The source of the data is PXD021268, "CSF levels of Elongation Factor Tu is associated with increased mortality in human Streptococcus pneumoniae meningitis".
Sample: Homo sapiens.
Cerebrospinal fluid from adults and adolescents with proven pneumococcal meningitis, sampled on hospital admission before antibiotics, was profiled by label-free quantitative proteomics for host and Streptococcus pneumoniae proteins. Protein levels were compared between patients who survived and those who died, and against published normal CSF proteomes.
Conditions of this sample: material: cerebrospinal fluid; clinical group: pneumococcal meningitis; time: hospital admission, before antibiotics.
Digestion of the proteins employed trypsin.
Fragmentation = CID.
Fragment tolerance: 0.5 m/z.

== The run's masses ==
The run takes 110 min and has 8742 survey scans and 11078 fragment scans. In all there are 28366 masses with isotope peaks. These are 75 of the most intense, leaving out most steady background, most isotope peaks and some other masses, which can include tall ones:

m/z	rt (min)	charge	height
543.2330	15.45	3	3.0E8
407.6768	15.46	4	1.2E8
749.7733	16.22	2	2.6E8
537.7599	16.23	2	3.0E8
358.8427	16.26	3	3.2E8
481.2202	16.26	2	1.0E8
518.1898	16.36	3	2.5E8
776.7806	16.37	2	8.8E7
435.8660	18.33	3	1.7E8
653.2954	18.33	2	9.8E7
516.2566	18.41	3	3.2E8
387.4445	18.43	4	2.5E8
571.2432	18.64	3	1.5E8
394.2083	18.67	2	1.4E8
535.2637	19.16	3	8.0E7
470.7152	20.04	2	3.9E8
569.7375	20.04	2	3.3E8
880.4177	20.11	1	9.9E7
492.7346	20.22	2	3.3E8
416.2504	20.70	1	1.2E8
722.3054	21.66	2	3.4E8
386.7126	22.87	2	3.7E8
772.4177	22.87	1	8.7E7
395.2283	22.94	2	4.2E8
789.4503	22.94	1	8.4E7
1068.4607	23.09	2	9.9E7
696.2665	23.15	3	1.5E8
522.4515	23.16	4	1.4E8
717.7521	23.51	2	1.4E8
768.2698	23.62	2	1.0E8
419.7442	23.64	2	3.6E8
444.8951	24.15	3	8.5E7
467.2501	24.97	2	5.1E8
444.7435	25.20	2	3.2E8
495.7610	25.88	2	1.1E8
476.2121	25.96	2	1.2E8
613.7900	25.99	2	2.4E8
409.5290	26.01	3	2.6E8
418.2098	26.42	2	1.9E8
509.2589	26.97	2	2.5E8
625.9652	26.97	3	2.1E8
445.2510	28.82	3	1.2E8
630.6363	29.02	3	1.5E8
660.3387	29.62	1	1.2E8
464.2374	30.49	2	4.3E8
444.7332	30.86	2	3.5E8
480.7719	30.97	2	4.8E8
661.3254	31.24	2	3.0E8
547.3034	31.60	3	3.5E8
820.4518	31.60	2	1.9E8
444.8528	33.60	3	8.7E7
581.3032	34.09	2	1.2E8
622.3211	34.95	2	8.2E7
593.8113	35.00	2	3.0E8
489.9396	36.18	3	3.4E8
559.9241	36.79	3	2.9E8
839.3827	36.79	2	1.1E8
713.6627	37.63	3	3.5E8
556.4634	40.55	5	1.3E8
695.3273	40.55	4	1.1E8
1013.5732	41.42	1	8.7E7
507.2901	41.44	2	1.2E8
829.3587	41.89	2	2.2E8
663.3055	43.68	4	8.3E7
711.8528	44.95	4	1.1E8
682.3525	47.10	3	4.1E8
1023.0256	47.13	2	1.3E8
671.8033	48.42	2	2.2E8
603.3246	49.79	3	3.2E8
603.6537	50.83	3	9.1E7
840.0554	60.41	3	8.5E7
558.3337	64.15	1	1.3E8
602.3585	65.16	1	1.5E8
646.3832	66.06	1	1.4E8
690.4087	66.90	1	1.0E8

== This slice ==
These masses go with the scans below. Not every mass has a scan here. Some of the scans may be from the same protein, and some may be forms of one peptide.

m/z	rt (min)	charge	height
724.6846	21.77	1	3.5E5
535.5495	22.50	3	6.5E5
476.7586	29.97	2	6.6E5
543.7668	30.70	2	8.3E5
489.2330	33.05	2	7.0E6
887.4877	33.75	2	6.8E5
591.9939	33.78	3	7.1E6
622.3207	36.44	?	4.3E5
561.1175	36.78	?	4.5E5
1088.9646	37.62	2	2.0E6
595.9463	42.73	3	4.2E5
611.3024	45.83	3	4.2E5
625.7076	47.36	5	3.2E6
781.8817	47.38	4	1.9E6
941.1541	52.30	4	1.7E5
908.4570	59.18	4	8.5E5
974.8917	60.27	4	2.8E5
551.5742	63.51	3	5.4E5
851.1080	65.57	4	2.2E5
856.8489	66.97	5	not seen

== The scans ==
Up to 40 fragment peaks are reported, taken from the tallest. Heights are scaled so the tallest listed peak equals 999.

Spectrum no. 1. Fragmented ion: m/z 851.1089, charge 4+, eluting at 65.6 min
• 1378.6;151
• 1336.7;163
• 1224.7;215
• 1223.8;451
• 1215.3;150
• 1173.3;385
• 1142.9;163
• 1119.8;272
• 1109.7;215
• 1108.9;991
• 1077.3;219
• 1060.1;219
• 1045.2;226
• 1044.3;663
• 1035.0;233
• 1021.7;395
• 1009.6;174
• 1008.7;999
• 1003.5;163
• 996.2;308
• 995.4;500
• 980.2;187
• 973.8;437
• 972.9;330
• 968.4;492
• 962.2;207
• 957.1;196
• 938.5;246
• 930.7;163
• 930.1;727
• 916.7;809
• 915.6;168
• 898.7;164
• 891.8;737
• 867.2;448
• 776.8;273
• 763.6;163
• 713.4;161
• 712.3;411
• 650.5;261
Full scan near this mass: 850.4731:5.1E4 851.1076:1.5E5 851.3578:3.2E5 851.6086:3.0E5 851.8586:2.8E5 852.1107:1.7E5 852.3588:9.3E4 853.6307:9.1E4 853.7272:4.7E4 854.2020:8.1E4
Plausible peptides:
1) QPNC(cam)DDPETEEAALVAIDYINQNLPWGYK with a calcium ion in place of two protons (+37.947 Da); the site is not settled (0.40)
From: Alpha-2-HS-glycoprotein (AHSG, P02765), if the peptide is right
What each peak is: 650.5 = y5+ | 763.6 = y6+ | 1119.8 = y9+ | 867.2 = y14++ | 916.7 = y15++ | 972.9 = y16++ | 1008.7 = y17++ | 1044.3 = y18++ | 1108.9 = y19++ | 1173.3 = y20++ | 1223.8 = y21++ | 1336.7 = y23++ | 1378.6 = y11-NH3+ | 1035.0 = y18-H2O++ | 712.3 = b6-H2O+ | 938.5 = b8-H2O+ | 776.8 = b14-H2O++ | 713.4 = b6-H2O+ isotope

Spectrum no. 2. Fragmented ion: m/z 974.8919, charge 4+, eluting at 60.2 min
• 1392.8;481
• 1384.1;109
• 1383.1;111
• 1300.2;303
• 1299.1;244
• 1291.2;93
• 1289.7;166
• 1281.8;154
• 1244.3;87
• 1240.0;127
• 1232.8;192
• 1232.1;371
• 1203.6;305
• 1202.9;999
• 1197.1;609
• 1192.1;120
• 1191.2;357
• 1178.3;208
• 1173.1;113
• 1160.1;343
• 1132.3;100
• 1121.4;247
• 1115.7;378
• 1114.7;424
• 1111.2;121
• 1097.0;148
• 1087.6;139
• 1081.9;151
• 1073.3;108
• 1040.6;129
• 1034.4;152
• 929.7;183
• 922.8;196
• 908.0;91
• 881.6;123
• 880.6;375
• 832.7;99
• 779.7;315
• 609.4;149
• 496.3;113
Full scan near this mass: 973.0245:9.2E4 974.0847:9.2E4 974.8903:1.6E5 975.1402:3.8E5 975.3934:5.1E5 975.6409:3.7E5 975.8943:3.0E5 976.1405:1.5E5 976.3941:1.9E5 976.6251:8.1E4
Plausible peptides:
1) YQEDTC(cam)YGDAGSAFAVHDLEEDTWYATGILSFDK plus a sodium ion in place of a proton (+21.982 Da), site not determined (0.40)
From: Haptoglobin (HP, P00738), if the peptide is right
What each peak is: 496.3 = y4+ | 609.4 = y5+ | 779.7 = y7+ | 880.6 = y8+ | 1114.7 = y10+ | 922.8 = y25+++ | 1034.4 = y28+++ | 1087.6 = y29+++ | 1121.4 = y30+++ | 1202.9 = y32+++ | 1203.6 = b10+ | 1299.1 = b23++ | 1383.1 = y25++ or b24-H2O++ | 881.6 = y8+ isotope

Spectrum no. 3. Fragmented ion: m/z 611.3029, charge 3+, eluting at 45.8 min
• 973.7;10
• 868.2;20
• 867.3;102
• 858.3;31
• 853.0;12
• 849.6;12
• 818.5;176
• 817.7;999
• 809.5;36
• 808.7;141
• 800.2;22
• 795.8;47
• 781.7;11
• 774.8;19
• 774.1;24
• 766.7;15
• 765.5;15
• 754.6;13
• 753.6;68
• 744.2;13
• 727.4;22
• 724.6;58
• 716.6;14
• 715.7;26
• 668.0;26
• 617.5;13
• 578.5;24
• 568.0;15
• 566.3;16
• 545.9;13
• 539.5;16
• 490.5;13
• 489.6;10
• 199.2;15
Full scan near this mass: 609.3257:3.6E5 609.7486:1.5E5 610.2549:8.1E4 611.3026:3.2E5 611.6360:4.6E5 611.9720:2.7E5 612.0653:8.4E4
Plausible peptides:
1) VVSVLTVVHQDWLNGK, carrying a calcium ion in place of two protons (+37.947 Da) at an undetermined site (0.40)
From: Immunoglobulin heavy constant gamma 2 (IGHG2, P01859), if the peptide is right
What each peak is: 668.0 = y11++ | 724.6 = y12++ | 774.1 = y13++ | 817.7 = y14++ | 867.3 = y15++ | 578.5 = y15+++ | 808.7 = y14-H2O++

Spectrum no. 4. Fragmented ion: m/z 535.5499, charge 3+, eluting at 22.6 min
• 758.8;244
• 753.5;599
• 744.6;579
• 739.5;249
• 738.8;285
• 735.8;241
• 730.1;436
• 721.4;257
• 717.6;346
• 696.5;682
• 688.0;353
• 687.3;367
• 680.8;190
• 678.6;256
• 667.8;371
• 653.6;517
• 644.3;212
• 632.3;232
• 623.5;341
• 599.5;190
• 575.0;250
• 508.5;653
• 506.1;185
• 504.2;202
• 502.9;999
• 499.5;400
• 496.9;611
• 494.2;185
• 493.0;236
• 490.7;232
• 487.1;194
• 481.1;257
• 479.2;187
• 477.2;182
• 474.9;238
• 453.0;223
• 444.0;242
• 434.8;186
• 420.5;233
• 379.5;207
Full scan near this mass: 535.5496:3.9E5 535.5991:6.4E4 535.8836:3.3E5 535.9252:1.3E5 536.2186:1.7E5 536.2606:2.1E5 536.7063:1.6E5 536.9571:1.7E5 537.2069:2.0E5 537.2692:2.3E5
Plausible peptides:
1) VNKDDEEFIESNK, carrying a calcium ion in place of two protons (+37.947 Da) at an undetermined site (0.90)
From: Ceruloplasmin (CP, P00450)
What each peak is: 477.2 = y4+ | 575.0 = y9++ | 632.3 = y10++ | 696.5 = y11++ | 753.5 = y12++ | 434.8 = b7++ | 508.5 = b8++ | 730.1 = b12++

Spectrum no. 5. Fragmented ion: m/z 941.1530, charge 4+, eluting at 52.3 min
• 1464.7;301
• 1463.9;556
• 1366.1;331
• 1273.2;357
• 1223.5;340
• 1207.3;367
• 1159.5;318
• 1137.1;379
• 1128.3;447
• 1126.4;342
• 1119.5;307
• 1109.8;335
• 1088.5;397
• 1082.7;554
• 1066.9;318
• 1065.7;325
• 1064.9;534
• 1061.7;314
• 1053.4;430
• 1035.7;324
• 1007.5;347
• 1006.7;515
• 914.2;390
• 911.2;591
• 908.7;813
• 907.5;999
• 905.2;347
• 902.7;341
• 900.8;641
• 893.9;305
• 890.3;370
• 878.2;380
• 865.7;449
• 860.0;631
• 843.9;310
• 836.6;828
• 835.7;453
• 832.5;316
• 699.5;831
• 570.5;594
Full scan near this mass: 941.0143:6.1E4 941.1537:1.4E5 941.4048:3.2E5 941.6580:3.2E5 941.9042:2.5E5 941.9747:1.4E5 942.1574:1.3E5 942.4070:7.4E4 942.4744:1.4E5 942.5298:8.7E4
Plausible peptides:
1) YFAHSILTVSEEEWNTGETYTC(cam)VVAHEALPNR + a calcium ion in place of two protons (+37.947 Da) (site open) (0.40)
From: Immunoglobulin heavy constant mu (IGHM, P01871), if the peptide is right
What each peak is: 570.5 = y5+ | 699.5 = y6+ | 836.6 = y7+ | 907.5 = y8+ | 1006.7 = y9+ | 1109.8 = y19++ | 911.2 = y23+++ | 832.5 = b7+ | 1066.9 = b18++ | 1463.9 = b25++

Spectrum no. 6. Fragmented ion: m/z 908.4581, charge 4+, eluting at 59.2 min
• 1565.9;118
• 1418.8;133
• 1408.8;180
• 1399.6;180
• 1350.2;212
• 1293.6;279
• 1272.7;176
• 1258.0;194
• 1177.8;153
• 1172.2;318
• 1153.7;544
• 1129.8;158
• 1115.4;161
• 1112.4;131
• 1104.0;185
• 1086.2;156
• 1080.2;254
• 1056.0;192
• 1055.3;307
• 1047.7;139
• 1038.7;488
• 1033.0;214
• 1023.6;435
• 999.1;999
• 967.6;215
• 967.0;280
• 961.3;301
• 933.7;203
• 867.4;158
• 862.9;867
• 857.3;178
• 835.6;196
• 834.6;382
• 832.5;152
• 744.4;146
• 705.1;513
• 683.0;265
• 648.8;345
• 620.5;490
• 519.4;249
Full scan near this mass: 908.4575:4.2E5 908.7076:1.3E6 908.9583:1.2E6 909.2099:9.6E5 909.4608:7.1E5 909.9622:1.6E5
Plausible peptides:
1) SGNTFRPEVH(cam)LLPPPSEELALNELVTLTC(cam)LAR (0.20)
2) (cam)-SGNTFRPEVHLLPPPSEELALNELVTLTC(cam)LAR (0.15)
3) SGNTFRPE(cam)VHLLPPPSEELALNELVTLTC(cam)LAR (0.05)
From: Immunoglobulin alpha-2 heavy chain (P0DOX2) (or a close relative), if the peptide is right
What each peak is under the best match: 519.4 = y4+ | 620.5 = y5+ | 834.6 = y7+ | 933.7 = y8+ | 1112.4 = y20++ | 648.8 = b11++ | 1408.8 = b12+ | 705.1 = b12++ | 1115.4 = b20++ | 1293.6 = b23++ | 862.9 = b23+++ | 1399.6 = b25++ | 1272.7 = y11-NH3+ | 967.0 = y17++ or b26+++ | 835.6 = y7+ isotope

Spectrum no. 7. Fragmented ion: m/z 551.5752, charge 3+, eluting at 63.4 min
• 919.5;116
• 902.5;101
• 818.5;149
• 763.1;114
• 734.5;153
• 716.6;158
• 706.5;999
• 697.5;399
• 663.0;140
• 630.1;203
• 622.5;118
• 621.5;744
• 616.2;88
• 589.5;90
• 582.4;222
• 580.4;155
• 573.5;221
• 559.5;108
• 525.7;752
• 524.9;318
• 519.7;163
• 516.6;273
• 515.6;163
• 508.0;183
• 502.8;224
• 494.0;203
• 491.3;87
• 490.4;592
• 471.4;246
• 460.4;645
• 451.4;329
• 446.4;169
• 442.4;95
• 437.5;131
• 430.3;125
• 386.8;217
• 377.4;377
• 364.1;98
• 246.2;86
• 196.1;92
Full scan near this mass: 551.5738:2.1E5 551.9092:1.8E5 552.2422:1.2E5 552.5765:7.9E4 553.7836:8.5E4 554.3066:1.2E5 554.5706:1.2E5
Plausible peptides: no confident match

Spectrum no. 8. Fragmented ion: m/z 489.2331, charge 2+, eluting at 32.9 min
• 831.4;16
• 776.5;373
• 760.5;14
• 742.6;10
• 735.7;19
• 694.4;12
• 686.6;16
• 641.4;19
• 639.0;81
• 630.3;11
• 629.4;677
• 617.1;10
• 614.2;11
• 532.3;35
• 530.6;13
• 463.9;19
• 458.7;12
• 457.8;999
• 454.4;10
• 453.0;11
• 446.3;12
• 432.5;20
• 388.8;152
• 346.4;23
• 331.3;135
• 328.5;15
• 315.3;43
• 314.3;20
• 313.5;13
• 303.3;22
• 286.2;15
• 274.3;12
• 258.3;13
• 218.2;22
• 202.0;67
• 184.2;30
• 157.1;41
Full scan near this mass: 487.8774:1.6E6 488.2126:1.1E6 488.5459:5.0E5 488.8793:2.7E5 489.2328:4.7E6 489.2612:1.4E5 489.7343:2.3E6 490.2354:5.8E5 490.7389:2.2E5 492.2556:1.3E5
Plausible peptides:
1) (cam)-GSFPWQAK (0.80)
From: Haptoglobin (HP, P00738) (or a close relative), if the peptide is right
What each peak is: 218.2 = y2+ | 346.4 = y3+ | 532.3 = y4+ | 629.4 = y5+ | 315.3 = y5++ | 776.5 = y6+ | 388.8 = y6++ | 202.0 = b2+ | 184.2 = b2-H2O+ | 331.3 = b3-H2O+ | 630.3 = y5+ isotope

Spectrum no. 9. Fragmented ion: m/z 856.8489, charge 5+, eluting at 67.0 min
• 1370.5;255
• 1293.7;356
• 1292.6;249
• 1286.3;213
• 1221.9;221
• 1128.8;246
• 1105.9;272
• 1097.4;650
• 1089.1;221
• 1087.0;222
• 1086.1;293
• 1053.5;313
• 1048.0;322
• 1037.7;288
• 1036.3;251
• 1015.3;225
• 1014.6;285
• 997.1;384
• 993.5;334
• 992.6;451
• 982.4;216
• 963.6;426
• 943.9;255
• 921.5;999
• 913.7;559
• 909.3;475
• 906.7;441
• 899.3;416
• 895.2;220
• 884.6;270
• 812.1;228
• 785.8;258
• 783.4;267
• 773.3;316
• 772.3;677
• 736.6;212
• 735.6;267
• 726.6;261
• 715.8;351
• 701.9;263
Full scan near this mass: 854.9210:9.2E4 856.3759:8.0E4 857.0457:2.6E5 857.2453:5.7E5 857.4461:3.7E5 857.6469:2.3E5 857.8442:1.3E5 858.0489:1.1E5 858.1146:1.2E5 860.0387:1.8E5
Plausible peptides:
1) LLSHC(cam)LLVTLAAHLPAEFTPAVHASLDKFLASVSTVLTSK with a sodium ion in place of a proton (+21.982 Da); the site is not settled (0.40)
From: Hemoglobin subunit alpha (HBA1, P69905) (or a close relative), if the peptide is right
What each peak is: 735.6 = y7+ | 921.5 = y9+ | 992.6 = y10+ | 1105.9 = y11+ | 895.2 = y17++ | 963.6 = y18++ | 1097.4 = y21++ | 913.7 = y26+++ | 997.1 = y28+++ | 1037.7 = b9+ | 1221.9 = b11+ | 715.8 = b13++ | 772.3 = b14++ | 1128.8 = b21++ | 884.6 = b25+++ | 993.5 = y10+ isotope

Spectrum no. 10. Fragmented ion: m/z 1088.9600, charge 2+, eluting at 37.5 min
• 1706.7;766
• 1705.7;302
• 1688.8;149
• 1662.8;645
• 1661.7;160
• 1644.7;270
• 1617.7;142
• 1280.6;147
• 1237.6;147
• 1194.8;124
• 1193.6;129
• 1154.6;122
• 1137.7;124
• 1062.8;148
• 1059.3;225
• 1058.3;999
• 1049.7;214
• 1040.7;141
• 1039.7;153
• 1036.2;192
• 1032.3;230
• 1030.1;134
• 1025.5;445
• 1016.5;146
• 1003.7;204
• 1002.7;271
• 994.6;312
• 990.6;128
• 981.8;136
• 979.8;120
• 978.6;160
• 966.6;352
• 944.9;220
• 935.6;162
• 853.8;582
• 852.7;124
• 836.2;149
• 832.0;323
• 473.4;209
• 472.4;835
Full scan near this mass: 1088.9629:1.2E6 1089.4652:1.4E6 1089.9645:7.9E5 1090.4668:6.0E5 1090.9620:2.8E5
Plausible peptides: no reliable match

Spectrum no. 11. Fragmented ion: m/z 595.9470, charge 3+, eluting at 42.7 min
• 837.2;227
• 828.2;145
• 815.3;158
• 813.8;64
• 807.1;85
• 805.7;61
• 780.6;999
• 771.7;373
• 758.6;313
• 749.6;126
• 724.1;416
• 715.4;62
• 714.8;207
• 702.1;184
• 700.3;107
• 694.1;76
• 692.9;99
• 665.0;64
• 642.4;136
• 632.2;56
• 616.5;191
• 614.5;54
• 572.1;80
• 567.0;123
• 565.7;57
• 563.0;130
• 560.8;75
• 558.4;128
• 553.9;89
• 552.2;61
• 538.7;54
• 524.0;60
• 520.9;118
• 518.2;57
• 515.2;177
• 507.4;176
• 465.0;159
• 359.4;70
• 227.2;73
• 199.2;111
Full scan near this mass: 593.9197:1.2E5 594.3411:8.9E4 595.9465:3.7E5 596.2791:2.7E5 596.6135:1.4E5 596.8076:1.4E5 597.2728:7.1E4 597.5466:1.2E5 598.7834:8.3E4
Plausible peptides:
1) LLIYDASNLETGVPSR with a calcium ion in place of two protons (+37.947 Da) (unlocalised) (0.90)
From: Immunoglobulin kappa variable 1-33 (IGKV1-33, P01594)
What each peak is: 359.4 = y3+ | 515.2 = y5+ | 616.5 = y6+ | 565.7 = y11++ | 642.4 = y12++ | 724.1 = y13++ | 780.6 = y14++ | 837.2 = y15++ | 227.2 = b2+ | 465.0 = b8++ | 665.0 = b12++ | 199.2 = a2+ | 714.8 = b13++ or y13-H2O++

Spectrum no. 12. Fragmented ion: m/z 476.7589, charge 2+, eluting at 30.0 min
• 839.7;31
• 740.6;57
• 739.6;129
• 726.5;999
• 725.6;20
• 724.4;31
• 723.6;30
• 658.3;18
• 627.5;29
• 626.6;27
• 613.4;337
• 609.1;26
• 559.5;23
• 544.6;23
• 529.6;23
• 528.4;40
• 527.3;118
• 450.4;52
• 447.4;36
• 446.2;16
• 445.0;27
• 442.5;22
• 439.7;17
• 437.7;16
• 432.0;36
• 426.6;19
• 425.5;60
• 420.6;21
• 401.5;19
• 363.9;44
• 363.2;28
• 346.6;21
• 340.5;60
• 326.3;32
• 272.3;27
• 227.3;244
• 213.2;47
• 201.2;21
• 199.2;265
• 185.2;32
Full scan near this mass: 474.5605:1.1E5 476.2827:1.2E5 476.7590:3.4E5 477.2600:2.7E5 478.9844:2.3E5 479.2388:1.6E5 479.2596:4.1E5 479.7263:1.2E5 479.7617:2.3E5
Plausible peptides:
1) LLLM(cam)SYR (0.90)
From: tRNA (32-2'-O)-methyltransferase regulator THADA (THADA, Q6YHU6)
What each peak is: 425.5 = y3+ | 613.4 = y4+ | 726.5 = y5+ | 363.9 = y5++ | 839.7 = y6+ | 227.3 = b2+ | 340.5 = b3+ | 528.4 = b4+ | 199.2 = a2+ | 426.6 = y3+ isotope

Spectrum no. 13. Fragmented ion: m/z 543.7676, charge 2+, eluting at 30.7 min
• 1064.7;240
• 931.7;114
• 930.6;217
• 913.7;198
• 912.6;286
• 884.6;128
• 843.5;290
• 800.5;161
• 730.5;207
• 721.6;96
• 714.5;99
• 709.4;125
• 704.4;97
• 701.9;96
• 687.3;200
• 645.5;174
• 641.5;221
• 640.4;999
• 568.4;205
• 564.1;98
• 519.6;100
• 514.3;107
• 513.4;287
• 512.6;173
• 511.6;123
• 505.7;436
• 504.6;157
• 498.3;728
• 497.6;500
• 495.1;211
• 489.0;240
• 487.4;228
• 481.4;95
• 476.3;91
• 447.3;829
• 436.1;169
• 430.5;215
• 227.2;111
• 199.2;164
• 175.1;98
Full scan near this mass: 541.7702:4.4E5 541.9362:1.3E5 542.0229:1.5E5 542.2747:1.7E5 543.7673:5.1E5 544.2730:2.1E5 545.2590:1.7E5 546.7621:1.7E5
Plausible peptides:
1) LLIYDASNR, carrying a sodium ion in place of a proton (+21.982 Da) at an undetermined site (0.90)
From: Immunoglobulin kappa variable 3D-11 (IGKV3D-11, A0A0A0MRZ8) (or a close relative)
What each peak is: 175.1 = y1+ | 447.3 = y4+ | 487.4 = y8++ | 227.2 = b2+ | 640.4 = b5+ | 912.6 = b8+ | 843.5 = y7-NH3+ | 199.2 = a2+ | 641.5 = b5+ isotope | 913.7 = b8+ isotope

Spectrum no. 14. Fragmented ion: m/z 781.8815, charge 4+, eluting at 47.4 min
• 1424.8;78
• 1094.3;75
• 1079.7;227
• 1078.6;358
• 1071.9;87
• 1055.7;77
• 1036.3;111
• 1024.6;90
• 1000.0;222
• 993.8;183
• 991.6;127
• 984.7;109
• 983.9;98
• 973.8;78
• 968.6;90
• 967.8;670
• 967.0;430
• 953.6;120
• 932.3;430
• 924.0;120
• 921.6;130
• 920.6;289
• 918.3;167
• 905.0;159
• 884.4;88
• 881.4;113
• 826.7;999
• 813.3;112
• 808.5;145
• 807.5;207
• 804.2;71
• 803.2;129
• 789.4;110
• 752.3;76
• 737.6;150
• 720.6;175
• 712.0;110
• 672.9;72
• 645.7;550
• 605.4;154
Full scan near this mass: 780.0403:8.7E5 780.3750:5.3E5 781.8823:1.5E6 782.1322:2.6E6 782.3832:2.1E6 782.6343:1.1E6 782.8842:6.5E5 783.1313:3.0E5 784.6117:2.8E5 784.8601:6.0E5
Plausible peptides:
1) KVADALTNAVAHVDDMPNALSALSDLHAHK (0.99)
From: Hemoglobin subunit alpha (HBA1, P69905) (or a close relative)
What each peak is: 605.4 = y5+ | 807.5 = y7+ | 920.6 = y8+ | 991.6 = y9+ | 1078.6 = y10+ | 737.6 = y14++ | 803.2 = y15++ | 918.3 = y17++ | 1036.3 = y19++ | 1071.9 = y20++ | 826.7 = b16++ | 932.3 = b18++ | 789.4 = y7-H2O+ | 1094.3 = b22-H2O++ | 645.7 = y18+++ or b19+++ | 967.8 = y18++ or b19++ | 993.8 = b29+++ or y29-H2O+++ | 921.6 = y8+ isotope | 1079.7 = y10+ isotope

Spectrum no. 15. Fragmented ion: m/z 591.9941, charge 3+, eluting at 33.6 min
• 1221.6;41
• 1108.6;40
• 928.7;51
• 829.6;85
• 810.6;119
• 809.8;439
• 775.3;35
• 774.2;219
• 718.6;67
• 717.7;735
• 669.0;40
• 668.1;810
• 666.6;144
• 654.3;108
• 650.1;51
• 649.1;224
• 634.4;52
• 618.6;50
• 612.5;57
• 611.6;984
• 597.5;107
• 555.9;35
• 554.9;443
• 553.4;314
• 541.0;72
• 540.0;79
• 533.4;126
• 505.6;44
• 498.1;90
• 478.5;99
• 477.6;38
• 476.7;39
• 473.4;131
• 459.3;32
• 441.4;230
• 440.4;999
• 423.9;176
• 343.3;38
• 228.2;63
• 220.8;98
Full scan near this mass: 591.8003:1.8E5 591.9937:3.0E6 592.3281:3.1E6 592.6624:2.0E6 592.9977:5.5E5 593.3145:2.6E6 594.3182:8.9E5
Plausible peptides:
1) GVALHRPDVYLLPPAR (0.99)
From: Immunoglobulin heavy constant mu (IGHM, P01871) (or a close relative)
What each peak is: 343.3 = y3+ | 440.4 = y4+ | 220.8 = y4++ | 553.4 = y5+ | 666.6 = y6+ | 829.6 = y7+ | 928.7 = y8+ | 649.1 = y11++ | 717.7 = y12++ | 774.2 = y13++ | 809.8 = y14++ | 540.0 = y14+++ | 478.5 = b5+ | 634.4 = b6+ | 423.9 = b8++ | 473.4 = b9++ | 1108.6 = b10+ | 554.9 = b10++ | 1221.6 = b11+ | 611.6 = b11++ | 668.1 = b12++ | 441.4 = y4+ isotope

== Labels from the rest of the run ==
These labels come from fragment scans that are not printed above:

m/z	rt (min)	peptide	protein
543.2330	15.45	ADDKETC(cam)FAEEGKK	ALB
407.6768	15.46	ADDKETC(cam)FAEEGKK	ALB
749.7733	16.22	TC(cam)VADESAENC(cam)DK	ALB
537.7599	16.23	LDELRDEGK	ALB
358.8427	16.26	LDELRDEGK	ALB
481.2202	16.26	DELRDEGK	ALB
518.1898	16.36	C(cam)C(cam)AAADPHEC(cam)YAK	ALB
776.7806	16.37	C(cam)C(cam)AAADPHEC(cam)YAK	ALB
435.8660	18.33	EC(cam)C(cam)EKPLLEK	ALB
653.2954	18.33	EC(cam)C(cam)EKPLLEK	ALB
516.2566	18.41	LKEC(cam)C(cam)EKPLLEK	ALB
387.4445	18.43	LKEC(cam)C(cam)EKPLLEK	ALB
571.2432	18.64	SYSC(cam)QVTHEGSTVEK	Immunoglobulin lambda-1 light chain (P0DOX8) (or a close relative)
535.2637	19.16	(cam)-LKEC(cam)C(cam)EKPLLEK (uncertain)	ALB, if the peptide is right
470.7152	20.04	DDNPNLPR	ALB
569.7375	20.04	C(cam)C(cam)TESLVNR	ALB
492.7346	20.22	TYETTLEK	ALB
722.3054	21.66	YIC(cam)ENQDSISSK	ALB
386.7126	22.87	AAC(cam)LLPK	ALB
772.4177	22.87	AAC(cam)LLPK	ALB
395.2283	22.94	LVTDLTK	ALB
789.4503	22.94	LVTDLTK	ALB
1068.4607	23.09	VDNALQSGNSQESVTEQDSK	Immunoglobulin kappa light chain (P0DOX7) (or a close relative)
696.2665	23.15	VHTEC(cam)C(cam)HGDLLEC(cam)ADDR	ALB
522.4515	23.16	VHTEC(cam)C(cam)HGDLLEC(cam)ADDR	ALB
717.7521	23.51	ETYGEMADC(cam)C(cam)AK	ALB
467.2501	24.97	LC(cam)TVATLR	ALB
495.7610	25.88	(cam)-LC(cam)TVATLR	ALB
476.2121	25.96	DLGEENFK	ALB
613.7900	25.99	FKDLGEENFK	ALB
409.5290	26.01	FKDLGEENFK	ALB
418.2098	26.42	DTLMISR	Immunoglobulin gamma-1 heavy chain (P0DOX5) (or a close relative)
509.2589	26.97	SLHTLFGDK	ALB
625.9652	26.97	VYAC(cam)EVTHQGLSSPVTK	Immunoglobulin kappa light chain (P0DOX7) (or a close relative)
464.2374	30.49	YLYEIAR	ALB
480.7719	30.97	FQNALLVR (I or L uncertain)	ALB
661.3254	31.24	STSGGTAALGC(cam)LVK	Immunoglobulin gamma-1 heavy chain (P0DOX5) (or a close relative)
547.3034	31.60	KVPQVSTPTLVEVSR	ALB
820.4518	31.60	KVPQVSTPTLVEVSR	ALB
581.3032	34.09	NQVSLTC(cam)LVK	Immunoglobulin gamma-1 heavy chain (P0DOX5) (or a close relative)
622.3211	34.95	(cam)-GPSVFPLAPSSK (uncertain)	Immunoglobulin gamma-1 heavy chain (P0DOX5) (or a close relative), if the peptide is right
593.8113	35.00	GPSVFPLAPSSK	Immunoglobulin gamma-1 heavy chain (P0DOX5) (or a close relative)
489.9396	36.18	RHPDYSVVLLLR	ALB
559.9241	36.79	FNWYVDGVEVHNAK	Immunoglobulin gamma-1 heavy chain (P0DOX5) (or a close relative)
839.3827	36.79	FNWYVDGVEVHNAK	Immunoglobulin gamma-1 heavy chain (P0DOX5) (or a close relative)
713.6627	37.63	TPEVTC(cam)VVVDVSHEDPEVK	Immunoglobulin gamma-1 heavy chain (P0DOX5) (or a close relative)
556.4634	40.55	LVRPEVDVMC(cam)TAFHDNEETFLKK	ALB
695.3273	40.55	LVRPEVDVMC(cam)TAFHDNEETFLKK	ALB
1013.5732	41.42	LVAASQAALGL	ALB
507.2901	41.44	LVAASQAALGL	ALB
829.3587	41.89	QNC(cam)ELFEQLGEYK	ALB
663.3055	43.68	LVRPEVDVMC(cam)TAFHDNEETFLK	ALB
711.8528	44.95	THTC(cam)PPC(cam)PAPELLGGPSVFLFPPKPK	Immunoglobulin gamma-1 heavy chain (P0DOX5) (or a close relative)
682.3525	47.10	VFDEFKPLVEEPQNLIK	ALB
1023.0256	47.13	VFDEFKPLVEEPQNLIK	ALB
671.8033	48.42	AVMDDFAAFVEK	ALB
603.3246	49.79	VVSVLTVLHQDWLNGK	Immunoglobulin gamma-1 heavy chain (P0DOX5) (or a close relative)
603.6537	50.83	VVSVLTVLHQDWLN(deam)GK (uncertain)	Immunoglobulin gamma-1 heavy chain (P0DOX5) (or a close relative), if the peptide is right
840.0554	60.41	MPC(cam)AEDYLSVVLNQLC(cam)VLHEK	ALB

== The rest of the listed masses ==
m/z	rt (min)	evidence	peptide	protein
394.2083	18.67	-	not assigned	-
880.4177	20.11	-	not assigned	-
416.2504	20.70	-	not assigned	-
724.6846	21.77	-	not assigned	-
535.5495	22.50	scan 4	VNKDDEEFIESNK with a calcium ion in place of two protons (+37.947 Da); the site is not settled	CP
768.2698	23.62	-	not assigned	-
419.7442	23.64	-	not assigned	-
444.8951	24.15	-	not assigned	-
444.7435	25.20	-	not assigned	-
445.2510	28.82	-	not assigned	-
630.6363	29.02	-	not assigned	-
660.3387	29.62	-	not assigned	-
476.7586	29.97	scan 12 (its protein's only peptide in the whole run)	LLLM(cam)SYR	THADA (rests on one peptide)
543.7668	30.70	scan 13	LLIYDASNR plus a sodium ion in place of a proton (+21.982 Da), site not determined	IGKV3D-11 (or a close relative)
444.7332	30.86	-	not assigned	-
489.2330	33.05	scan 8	(cam)-GSFPWQAK (uncertain)	HP (or a close relative), if the peptide is right
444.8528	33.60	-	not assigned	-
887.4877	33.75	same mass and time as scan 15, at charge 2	GVALHRPDVYLLPPAR	IGHM (or a close relative)
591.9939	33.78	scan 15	GVALHRPDVYLLPPAR	IGHM (or a close relative)
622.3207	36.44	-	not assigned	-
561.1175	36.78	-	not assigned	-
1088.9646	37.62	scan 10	not assigned	-
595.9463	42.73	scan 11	LLIYDASNLETGVPSR, carrying a calcium ion in place of two protons (+37.947 Da) at an undetermined site	IGKV1-33
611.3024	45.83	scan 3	VVSVLTVVHQDWLNGK + a calcium ion in place of two protons (+37.947 Da) (site open) (only a guess)	IGHG2, if the peptide is right
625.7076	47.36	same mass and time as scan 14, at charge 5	KVADALTNAVAHVDDMPNALSALSDLHAHK	HBA1 (or a close relative)
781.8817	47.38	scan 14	KVADALTNAVAHVDDMPNALSALSDLHAHK	HBA1 (or a close relative)
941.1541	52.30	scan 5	YFAHSILTVSEEEWNTGETYTC(cam)VVAHEALPNR plus a calcium ion in place of two protons (+37.947 Da), site not determined (only a guess)	IGHM, if the peptide is right
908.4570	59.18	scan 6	SGNTFRPEVH(cam)LLPPPSEELALNELVTLTC(cam)LAR (only a guess)	Immunoglobulin alpha-2 heavy chain (P0DOX2) (or a close relative), if the peptide is right
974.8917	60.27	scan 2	YQEDTC(cam)YGDAGSAFAVHDLEEDTWYATGILSFDK plus a sodium ion in place of a proton (+21.982 Da), site not determined (only a guess)	HP, if the peptide is right
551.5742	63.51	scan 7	not assigned	-
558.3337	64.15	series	likely a PEG-type polymer or detergent, one of a series 44.026 Da apart in neutral mass	-
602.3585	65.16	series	likely a PEG-type polymer or detergent, one of a series 44.026 Da apart in neutral mass	-
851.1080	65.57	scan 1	QPNC(cam)DDPETEEAALVAIDYINQNLPWGYK, carrying a calcium ion in place of two protons (+37.947 Da) at an undetermined site (only a guess)	AHSG, if the peptide is right
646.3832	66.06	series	likely a PEG-type polymer or detergent, one of a series 44.026 Da apart in neutral mass	-
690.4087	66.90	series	likely a PEG-type polymer or detergent, one of a series 44.026 Da apart in neutral mass	-
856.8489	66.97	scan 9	LLSHC(cam)LLVTLAAHLPAEFTPAVHASLDKFLASVSTVLTSK with a sodium ion in place of a proton (+21.982 Da); the site is not settled (only a guess)	HBA1 (or a close relative), if the peptide is right